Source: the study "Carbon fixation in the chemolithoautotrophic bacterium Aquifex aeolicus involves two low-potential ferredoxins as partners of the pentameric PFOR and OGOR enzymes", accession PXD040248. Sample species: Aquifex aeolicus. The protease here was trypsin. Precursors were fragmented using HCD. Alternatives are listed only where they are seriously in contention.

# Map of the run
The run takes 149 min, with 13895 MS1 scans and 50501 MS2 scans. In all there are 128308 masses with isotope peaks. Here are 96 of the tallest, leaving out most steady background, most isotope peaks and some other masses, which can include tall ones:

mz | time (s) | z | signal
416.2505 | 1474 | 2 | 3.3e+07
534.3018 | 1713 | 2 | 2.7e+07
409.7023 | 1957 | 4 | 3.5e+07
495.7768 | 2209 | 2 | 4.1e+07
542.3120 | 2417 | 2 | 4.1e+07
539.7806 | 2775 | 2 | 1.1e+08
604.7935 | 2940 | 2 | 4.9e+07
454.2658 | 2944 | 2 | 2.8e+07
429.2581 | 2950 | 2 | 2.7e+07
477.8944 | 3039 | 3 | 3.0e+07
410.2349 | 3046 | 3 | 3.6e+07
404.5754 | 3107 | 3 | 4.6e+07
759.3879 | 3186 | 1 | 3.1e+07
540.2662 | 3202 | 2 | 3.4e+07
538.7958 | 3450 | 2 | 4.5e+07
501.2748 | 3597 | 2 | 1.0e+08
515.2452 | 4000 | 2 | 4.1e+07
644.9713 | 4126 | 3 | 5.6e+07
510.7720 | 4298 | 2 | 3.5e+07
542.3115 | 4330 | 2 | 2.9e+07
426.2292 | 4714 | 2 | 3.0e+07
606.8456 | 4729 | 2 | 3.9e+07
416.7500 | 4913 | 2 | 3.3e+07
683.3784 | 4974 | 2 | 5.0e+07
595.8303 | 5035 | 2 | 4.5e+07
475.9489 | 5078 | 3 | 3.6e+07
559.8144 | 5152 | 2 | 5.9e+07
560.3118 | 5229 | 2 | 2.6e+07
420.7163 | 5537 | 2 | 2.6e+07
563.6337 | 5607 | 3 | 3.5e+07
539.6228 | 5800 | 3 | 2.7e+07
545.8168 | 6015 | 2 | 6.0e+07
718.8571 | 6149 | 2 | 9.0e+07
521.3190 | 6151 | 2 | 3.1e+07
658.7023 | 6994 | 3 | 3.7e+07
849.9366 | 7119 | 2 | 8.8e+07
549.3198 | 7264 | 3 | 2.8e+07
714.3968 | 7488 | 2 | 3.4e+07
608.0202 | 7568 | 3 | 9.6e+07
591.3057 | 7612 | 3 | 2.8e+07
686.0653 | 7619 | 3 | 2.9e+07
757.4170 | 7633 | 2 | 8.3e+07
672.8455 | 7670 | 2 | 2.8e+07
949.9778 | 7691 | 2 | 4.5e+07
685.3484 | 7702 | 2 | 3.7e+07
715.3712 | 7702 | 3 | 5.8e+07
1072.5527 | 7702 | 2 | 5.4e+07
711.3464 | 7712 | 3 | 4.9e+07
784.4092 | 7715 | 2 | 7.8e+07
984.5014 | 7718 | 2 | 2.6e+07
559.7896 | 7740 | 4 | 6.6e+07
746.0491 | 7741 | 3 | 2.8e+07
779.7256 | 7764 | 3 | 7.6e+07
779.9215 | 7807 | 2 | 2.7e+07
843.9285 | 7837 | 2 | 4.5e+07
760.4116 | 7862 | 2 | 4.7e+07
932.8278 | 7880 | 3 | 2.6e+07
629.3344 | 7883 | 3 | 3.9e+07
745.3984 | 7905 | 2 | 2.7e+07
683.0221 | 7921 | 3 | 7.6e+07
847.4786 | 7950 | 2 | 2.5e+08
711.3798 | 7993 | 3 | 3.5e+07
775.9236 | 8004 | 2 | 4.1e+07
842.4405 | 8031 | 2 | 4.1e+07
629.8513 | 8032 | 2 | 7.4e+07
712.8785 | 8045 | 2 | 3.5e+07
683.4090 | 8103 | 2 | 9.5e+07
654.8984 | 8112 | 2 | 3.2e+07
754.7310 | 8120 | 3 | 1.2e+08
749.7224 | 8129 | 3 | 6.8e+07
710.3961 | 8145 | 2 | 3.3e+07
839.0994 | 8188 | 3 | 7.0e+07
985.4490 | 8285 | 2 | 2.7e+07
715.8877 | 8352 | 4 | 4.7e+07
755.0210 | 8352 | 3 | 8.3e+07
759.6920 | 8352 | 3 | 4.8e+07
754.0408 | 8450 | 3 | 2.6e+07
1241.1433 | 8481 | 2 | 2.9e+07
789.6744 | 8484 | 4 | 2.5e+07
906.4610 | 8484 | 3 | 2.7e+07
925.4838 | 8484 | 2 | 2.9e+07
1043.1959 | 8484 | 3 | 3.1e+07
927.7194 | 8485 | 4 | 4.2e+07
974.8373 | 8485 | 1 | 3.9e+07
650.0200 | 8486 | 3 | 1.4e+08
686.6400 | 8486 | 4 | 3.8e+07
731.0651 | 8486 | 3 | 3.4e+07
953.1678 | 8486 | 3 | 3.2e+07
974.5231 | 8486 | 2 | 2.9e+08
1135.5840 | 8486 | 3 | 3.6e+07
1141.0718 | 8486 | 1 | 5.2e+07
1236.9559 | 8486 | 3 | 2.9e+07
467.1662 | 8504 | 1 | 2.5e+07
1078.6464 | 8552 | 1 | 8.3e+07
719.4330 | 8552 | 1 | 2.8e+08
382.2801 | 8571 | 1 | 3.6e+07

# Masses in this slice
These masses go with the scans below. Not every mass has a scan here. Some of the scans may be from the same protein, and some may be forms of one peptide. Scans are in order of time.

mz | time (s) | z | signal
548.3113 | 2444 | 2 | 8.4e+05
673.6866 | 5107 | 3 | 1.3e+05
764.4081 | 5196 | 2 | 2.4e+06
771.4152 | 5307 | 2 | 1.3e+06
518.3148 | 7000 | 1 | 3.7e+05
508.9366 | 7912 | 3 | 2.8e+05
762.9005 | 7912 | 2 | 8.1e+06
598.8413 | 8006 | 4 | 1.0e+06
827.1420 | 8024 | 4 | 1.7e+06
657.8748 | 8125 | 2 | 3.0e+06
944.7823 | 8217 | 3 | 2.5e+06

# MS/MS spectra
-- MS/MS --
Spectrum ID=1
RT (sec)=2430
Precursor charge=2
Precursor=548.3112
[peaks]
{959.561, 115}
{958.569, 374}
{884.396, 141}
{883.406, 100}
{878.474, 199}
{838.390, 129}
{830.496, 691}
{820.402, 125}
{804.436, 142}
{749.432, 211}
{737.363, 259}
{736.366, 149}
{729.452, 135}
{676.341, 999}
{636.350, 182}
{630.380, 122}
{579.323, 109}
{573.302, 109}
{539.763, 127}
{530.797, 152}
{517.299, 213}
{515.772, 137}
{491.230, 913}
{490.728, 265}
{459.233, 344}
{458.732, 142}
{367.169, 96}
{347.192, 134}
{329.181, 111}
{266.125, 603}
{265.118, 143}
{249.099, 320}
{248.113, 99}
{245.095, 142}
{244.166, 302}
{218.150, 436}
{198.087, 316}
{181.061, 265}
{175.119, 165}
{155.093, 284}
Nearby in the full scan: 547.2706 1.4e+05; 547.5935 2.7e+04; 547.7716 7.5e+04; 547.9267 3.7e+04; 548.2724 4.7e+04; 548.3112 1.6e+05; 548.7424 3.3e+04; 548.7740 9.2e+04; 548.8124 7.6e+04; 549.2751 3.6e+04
Putative IDs:
#1 HQTVIGLEAK | 99%
Fragment assignments: y2 +AK = 218.150 | y3 +E = 347.192 | y5 +GL = 517.299 | y6 +I = 630.380 | y7 +V = 729.452 | y8 +T = 830.496 | y9 +Q = 958.569 | b2 +HQ = 266.125 | b3 +T = 367.169 | b5 +VI = 579.323 | b6 +G = 636.350 | b7 +L = 749.432 | b8 +E = 878.474 | y3-H2O = 329.181 | b2-H2O = 248.113 | b2-NH3 = 249.099

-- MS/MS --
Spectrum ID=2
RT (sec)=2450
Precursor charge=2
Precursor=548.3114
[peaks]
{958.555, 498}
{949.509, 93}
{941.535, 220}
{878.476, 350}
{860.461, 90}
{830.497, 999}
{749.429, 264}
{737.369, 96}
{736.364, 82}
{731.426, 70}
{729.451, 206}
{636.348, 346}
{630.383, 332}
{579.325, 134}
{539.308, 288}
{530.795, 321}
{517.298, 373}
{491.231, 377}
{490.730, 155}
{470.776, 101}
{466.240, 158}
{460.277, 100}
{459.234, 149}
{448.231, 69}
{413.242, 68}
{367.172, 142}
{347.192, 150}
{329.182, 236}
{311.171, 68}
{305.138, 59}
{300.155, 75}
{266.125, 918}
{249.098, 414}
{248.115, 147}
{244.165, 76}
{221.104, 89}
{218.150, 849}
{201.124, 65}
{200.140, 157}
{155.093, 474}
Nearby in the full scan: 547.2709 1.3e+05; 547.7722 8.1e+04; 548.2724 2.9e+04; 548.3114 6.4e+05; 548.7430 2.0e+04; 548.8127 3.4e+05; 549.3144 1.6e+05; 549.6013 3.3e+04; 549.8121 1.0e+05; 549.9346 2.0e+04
The same precursor as scan 1 and at about the same time. Recurring here: that scan's b8, y2, y3, y5, y6, y7, y8 and y9.
Putative IDs:
#1 HQTVIGLEAK | 99%
Fragment assignments: y2 +AK = 218.150 | y3 +E = 347.192 | y4 +L = 460.277 | y5 +G = 517.298 | y6 +I = 630.383 | y7 +V = 729.451 | y8 +T = 830.497 | y9 +Q = 958.555 | b2 +HQ = 266.125 | b3 +T = 367.172 | b4 +V = 466.240 | b5 +I = 579.325 | b6 +G = 636.348 | b7 +L = 749.429 | b8 +E = 878.476 | b9 +A = 949.509 | y2-H2O = 200.140 | y2-NH3 = 201.124 | y3-H2O = 329.182 | y9-NH3 = 941.535 | y9-H2O^2 = 470.776 | b2-H2O = 248.115 | b2-NH3 = 249.098 | b4-H2O = 448.231 | b7-H2O = 731.426 | b8-H2O = 860.461 | p-H2O^2 = 539.308 | internal GLE = 300.155 | internal IGLE = 413.242

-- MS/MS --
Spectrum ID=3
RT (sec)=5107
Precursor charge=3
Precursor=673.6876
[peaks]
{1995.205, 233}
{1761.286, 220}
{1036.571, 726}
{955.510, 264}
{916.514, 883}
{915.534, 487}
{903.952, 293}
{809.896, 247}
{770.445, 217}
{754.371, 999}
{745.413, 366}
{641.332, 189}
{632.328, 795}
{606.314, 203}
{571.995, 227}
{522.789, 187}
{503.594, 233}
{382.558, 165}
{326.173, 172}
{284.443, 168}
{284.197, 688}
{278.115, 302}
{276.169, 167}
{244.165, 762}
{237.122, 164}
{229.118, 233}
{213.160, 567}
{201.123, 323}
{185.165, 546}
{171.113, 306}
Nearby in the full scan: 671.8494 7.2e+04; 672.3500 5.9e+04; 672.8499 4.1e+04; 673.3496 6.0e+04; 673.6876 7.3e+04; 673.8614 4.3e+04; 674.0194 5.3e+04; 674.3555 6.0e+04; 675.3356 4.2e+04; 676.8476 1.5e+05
Putative IDs:
#1 VLAVEPEAC[Propionamide]PTLTKGEYK | 40%
Fragment assignments: y9 = 1036.571 | y11^2 +AC[Propionamide] = 641.332 | y13^2 +PE = 754.371 | y16^2 +AVE = 903.952 | b2 +VL = 213.160 | b3 +A = 284.197 | y11-H2O^2 = 632.328 | y14-H2O^2 = 809.896 | a2 = 185.165 | internal AV = 171.113 | internal VE-CO = 201.123 | internal VE = 229.118 | internal VEP = 326.173

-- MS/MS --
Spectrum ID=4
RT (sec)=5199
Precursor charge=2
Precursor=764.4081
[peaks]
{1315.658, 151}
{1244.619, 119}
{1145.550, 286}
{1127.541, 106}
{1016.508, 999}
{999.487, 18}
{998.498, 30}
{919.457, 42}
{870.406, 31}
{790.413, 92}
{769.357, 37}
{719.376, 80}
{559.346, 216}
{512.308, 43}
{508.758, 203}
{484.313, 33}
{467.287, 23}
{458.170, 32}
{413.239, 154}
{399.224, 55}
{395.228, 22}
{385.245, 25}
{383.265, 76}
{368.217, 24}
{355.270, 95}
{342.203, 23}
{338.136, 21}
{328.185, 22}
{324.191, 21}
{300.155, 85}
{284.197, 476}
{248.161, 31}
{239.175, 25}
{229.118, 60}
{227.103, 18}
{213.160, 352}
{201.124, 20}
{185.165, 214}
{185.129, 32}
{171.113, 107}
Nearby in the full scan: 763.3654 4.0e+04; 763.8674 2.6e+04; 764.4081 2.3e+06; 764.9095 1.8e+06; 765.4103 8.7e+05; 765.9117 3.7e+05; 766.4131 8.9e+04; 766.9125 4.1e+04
Putative IDs:
#1 VLAVEPEAC[Carbamidomethyl]PTLTK | 99%
Fragment assignments: y2 +TK = 248.161 | y5 +PTL = 559.346 | y6 +C[Carbamidomethyl] = 719.376 | y7 +A = 790.413 | y8 +E = 919.457 | y9 +P = 1016.508 | y9^2 = 508.758 | y10 +E = 1145.550 | y11 +V = 1244.619 | y12 +A = 1315.658 | b2 +VL = 213.160 | b3 +A = 284.197 | b4 +V = 383.265 | b5 +E = 512.308 | y9-H2O = 998.498 | y9-NH3 = 999.487 | y10-H2O = 1127.541 | a2 = 185.165 | a4 = 355.270 | a5 = 484.313 | internal AV = 171.113 | internal LA = 185.129 | internal VE-CO = 201.124 | internal EP = 227.103 | internal VE = 229.118 | internal AVE = 300.155 | internal LAVE = 413.239 | internal PEAC[Carbamidomethyl] = 458.170

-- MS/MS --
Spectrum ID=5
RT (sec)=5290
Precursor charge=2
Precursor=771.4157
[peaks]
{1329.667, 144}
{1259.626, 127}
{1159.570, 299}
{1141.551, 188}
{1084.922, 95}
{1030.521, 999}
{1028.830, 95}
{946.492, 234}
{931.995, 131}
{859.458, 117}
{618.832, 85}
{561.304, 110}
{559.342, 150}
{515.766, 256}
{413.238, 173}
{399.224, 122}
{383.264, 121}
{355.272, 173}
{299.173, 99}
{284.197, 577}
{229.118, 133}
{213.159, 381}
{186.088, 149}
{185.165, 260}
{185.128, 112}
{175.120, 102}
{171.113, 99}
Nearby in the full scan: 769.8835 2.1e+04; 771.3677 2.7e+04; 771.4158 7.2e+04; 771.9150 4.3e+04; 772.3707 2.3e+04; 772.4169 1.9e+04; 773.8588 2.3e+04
Putative IDs:
#1 VLAVEPE[Methyl]AC[Carbamidomethyl]PTLTK | 40%
Fragment assignments: y5 = 559.342 | y9 = 1030.521 | y9^2 = 515.766 | y10 +E = 1159.570 | y12 +AV = 1329.667 | b2 +VL = 213.159 | b3 +A = 284.197 | b4 +V = 383.264 | y10-H2O = 1141.551 | a2 = 185.165 | a4 = 355.272 | internal AV = 171.113 | internal LA = 185.128 | internal VE = 229.118 | internal LAVE = 413.238

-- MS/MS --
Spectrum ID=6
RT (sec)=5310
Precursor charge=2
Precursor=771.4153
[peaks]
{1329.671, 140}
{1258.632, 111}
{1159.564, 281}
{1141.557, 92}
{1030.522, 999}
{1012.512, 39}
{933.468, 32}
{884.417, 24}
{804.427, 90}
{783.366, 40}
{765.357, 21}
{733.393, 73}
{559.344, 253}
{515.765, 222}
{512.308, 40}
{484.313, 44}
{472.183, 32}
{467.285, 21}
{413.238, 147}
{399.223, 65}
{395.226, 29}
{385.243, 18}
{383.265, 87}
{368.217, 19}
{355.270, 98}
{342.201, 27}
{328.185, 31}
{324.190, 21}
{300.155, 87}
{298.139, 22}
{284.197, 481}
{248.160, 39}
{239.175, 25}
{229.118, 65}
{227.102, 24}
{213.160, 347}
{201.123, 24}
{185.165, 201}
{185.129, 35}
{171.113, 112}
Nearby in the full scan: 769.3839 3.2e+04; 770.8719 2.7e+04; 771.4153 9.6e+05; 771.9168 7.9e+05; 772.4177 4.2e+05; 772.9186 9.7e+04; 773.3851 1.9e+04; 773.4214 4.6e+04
Compared with scan 4, the neutral mass is about 14.01 Da heavier. Shared peaks include scan 4's b2, b3, b4, b5, y2 and y5. Shifted by that mass, divided by the ion's charge: scan 4's y6 to 733.393, y7 to 804.427, y8 to 933.468, y9 to 1030.522, y9^2 to 515.765.
Putative IDs:
#1 VLAVEPEAC[Propionamide]PTLTK | 90%
Fragment assignments: y2 +TK = 248.160 | y5 +PTL = 559.344 | y6 +C[Propionamide] = 733.393 | y7 +A = 804.427 | y8 +E = 933.468 | y9 +P = 1030.522 | y9^2 = 515.765 | y10 +E = 1159.564 | y11 +V = 1258.632 | y12 +A = 1329.671 | b2 +VL = 213.160 | b3 +A = 284.197 | b4 +V = 383.265 | b5 +E = 512.308 | y9-H2O = 1012.512 | y10-H2O = 1141.557 | a2 = 185.165 | a4 = 355.270 | a5 = 484.313 | internal AV = 171.113 | internal LA = 185.129 | internal VE-CO = 201.123 | internal EP = 227.102 | internal VE = 229.118 | internal PEA = 298.139 | internal AVE = 300.155 | internal LAVE = 413.238 | internal PEAC[Propionamide] = 472.183

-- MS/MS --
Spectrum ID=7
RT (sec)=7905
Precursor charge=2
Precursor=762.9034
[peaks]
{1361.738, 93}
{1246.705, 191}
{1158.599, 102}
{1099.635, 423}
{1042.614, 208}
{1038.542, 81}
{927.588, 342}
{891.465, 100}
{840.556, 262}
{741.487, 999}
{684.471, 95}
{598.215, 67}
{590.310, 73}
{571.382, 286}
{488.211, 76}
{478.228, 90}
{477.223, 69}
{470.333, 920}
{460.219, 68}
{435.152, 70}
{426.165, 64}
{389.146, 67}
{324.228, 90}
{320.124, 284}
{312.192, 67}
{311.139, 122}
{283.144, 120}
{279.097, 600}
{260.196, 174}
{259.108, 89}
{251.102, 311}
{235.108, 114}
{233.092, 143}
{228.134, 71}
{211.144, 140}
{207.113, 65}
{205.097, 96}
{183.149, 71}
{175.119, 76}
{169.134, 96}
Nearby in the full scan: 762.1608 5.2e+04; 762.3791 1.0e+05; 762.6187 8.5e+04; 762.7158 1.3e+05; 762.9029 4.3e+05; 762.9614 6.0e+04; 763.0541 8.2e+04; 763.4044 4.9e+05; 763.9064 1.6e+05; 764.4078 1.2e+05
Putative IDs:
#1 YDFGDSVGLTPLIK | 99%
Fragment assignments: y2 +IK = 260.196 | y4 +PL = 470.333 | y5 +T = 571.382 | y6 +L = 684.471 | y7 +G = 741.487 | y8 +V = 840.556 | y9 +S = 927.588 | y10 +D = 1042.614 | y11 +G = 1099.635 | y12 +F = 1246.705 | y13 +D = 1361.738 | b2 +YD = 279.097 | b3 +F = 426.165 | b5 +GD = 598.215 | a2 = 251.102 | internal PL-CO = 183.149 | internal FG = 205.097 | internal PL = 211.144 | internal LTP = 312.192 | internal DFG = 320.124 | internal PLI = 324.228 | internal DFGD = 435.152

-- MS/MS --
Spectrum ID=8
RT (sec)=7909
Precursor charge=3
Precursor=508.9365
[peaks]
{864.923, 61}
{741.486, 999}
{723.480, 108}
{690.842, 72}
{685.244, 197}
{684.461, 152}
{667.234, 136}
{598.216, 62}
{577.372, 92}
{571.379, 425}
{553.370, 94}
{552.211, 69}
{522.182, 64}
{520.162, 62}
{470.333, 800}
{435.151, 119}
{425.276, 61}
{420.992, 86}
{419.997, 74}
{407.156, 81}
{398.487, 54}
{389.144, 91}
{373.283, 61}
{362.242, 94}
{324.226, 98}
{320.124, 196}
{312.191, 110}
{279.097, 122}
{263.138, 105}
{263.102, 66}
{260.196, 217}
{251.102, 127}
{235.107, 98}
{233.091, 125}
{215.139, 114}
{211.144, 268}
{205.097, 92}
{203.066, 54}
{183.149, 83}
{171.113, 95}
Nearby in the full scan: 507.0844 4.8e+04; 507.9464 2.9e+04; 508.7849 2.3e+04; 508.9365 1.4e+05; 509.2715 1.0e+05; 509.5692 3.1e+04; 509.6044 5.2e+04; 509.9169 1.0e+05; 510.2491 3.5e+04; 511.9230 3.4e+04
The same neutral mass as scan 7, in a different charge state and at about the same time. The peaks in common include that scan's b2, b5, y2, y4, y5, y6 and y7.
Putative IDs:
#1 YDFGDSVGLTPLIK | 99%
Fragment assignments: y2 +IK = 260.196 | y3 +L = 373.283 | y4 +P = 470.333 | y5 +T = 571.379 | y6 +L = 684.461 | y7 +G = 741.486 | b2 +YD = 279.097 | b5 +FGD = 598.216 | b6 +S = 685.244 | y5-H2O = 553.370 | y7-H2O = 723.480 | y7-H2O^2 = 362.242 | b6-H2O = 667.234 | a2 = 251.102 | internal GL = 171.113 | internal PL-CO = 183.149 | internal DS = 203.066 | internal FG = 205.097 | internal PL = 211.144 | internal LT = 215.139 | internal DF-CO = 235.107 | internal DF = 263.102 | internal LTP = 312.191 | internal DFG = 320.124 | internal PLI = 324.226 | internal FGDS = 407.156 | internal LTPL = 425.276 | internal DFGD = 435.151

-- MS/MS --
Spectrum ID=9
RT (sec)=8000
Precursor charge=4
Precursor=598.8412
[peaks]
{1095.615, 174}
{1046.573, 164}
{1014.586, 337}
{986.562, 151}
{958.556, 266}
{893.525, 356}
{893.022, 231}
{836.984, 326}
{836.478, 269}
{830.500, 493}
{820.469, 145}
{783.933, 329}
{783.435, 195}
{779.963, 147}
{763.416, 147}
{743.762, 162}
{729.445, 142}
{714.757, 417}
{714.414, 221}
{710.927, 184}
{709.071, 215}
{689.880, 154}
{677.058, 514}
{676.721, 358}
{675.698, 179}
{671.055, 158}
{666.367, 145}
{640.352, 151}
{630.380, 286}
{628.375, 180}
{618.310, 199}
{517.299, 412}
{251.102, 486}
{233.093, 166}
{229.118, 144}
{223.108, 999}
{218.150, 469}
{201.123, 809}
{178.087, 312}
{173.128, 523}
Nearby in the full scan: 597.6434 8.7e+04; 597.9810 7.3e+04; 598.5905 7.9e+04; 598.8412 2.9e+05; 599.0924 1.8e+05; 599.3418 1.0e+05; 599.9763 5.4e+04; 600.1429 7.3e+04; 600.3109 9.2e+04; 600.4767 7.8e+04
Putative IDs:
#1 YSLGSVLNHVLLHQTVIGLEAK selected as M+1 | 99%
Fragment assignments: y2 +AK = 218.150 | y5 +GLE = 517.299 | y6 +I = 630.380 | y7 +V = 729.445 | y8 +T = 830.500 | y9 +Q = 958.556 | y10 +H = 1095.615 | y13^2 +VLL = 710.927 | y15^2 +NH = 836.478 | y16^2 +L = 893.022 | y19^2 +GSV = 1014.586 | y19^3 = 676.721 | y20^3 +L = 714.414 | b2 +YS = 251.102 | y2-NH3 = 201.123 | b2-H2O = 233.093 | b12-NH3^2 = 640.352 | a2 = 223.108 | y19^3 iso1 = 677.058 | y15^2 iso1 = 836.984 | y16^2 iso1 = 893.525

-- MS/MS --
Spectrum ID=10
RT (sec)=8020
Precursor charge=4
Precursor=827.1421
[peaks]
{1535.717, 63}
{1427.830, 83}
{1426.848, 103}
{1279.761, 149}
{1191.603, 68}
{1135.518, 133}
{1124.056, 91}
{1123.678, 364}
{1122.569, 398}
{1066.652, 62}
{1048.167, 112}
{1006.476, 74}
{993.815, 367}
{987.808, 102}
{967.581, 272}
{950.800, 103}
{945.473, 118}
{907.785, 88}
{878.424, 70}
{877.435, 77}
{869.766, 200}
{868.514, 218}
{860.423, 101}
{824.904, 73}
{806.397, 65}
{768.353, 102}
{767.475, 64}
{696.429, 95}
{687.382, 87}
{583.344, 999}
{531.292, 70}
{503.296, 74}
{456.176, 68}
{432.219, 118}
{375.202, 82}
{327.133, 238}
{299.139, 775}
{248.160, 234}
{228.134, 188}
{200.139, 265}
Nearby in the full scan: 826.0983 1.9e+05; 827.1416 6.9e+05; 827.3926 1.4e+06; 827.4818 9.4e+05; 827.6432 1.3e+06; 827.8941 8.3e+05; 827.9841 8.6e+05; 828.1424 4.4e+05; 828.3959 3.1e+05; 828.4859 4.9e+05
Putative IDs:
#1 YYEENPEHPGSLGIAISEAIEEAASREDTK | 99%
Fragment assignments: y2 +TK = 248.160 | y7 = 806.397 | y8 +A = 877.435 | y9 +E = 1006.476 | y10 +E = 1135.518 | y14 = 1535.717 | y14^2 = 768.353 | y15^2 +I = 824.904 | y16^2 +A = 860.423 | y18^2 +GI = 945.473 | y22^2 = 1122.569 | y25^3 +PEH = 869.766 | y26^3 +N = 907.785 | y27^3 +E = 950.800 | y28^3 +E = 993.815 | y29^3 +Y = 1048.167 | b2 +YY = 327.133 | b3 +E = 456.176 | a2 = 299.139
Apparently also in the isolation window: NIFGVGVVTAIPPIEK (2+, m/z 827.48): b2 = 228.134 | b3 = 375.202 | b5 = 531.292 | y5 = 583.344 | b7 = 687.382 | y6 = 696.429 | y8 = 868.514 | y9 = 967.581 | y10 = 1066.652 | y11 = 1123.678 | y13 = 1279.761

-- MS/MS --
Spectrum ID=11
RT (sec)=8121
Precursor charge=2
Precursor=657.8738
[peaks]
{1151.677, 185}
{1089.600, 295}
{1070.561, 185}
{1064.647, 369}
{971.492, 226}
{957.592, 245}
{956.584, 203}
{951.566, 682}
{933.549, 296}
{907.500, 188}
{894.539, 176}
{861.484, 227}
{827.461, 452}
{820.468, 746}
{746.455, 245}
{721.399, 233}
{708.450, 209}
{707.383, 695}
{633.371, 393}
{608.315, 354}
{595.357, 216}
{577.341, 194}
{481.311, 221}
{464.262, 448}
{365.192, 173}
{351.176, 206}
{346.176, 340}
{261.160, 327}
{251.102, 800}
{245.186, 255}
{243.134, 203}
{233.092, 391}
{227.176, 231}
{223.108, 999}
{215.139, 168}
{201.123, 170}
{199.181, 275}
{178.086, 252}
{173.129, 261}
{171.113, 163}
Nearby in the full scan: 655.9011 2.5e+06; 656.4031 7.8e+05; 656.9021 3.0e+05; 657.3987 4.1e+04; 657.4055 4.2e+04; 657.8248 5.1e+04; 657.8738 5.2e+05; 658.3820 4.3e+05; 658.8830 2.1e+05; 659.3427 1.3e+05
Putative IDs:
#1 YSLGSVLNHVLL | 99%
Fragment assignments: y2 +LL = 245.186 | y4 +HV = 481.311 | y5 +N = 595.357 | y8 +SVL = 894.539 | y9 +G = 951.566 | y10 +L = 1064.647 | y11 +S = 1151.677 | b2 +YS = 251.102 | b9 = 971.492 | b10 +V = 1070.561 | y2-H2O = 227.176 | y9-H2O = 933.549 | b2-H2O = 233.092 | b3-H2O = 346.176 | a2 = 223.108 | internal LG = 171.113 | internal SL-CO = 173.129 | internal SL = 201.123 | internal NHV = 351.176 | internal LNH = 365.192 | internal VLNH = 464.262

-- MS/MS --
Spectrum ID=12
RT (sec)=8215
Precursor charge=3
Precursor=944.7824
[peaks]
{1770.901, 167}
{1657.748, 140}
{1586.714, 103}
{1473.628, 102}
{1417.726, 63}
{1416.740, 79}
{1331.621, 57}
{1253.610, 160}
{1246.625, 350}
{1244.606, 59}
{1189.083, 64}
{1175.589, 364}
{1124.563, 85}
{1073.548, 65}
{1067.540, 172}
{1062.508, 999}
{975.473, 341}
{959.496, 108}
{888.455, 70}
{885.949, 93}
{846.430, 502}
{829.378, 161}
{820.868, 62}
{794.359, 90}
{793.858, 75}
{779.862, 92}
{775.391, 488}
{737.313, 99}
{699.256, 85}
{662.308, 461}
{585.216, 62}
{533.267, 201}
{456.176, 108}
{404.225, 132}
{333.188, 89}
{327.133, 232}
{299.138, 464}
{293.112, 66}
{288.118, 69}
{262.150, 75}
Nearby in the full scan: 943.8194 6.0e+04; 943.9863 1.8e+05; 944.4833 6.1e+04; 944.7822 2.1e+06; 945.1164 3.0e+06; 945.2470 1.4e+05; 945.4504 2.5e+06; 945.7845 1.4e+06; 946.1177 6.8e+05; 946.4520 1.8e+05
Against scan 10, this peptide measures about 473.21 Da lighter. Recurring here: scan 10's b2 and b3. Moved by the same mass: scan 10's y7 to 333.188 (y3 here), y8 to 404.225 (y4 here), y9 to 533.267 (y5 here), y10 to 662.308 (y6 here), y14 to 1062.508 (y10 here).
Putative IDs:
#1 YYEENPEHPGSLGIAISEAIEEAASR | 99%
Fragment assignments: y2 +SR = 262.150 | y3 +A = 333.188 | y4 +A = 404.225 | y5 +E = 533.267 | y6 +E = 662.308 | y7 +I = 775.391 | y8 +A = 846.430 | y9 +E = 975.473 | y10 +S = 1062.508 | y11 +I = 1175.589 | y12 +A = 1246.625 | y14 +GI = 1416.740 | y21^2 = 1067.540 | y22^2 +N = 1124.563 | y23^2 +E = 1189.083 | y24^2 +E = 1253.610 | b2 +YY = 327.133 | b3 +E = 456.176 | b4 +E = 585.216 | b5 +N = 699.256 | b13 = 1473.628 | b13^2 = 737.313 | b14 +I = 1586.714 | b14^2 = 793.858 | b15 +A = 1657.748 | b15^2 = 829.378 | y24-H2O^2 = 1244.606 | b15-NH3^2 = 820.868 | a2 = 299.138 | internal SEA = 288.118 | internal YE = 293.112 | b14^2 iso1 = 794.359

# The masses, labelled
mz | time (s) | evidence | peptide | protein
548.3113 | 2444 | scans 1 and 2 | HQTVIGLEAK | trpB2
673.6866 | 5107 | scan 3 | VLAVEPEAC[Propionamide]PTLTKGEYK (only a guess) | trpB2, if the peptide is right
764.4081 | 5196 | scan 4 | VLAVEPEAC[Carbamidomethyl]PTLTK | trpB2
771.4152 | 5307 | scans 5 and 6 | VLAVEPEAC[Propionamide]PTLTK | trpB2
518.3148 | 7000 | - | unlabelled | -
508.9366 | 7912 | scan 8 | YDFGDSVGLTPLIK | trpB2
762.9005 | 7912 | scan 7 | YDFGDSVGLTPLIK | trpB2
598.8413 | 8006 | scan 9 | YSLGSVLNHVLLHQTVIGLEAK selected as M+1 | trpB2
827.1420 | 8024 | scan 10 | YYEENPEHPGSLGIAISEAIEEAASREDTK | trpB2
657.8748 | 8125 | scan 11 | YSLGSVLNHVLL | trpB2
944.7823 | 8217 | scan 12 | YYEENPEHPGSLGIAISEAIEEAASR | trpB2

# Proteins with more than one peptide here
- Scans 1, 2, 4, 6, 7, 8, 9, 10, 11 and 12: 7 peptides of Tryptophan synthase beta chain 2 (trpB2, O67409). These scans cover residues 193-244, 290-303 and 308-321 of its 434 residues. Scans 3 and 5 may belong here too.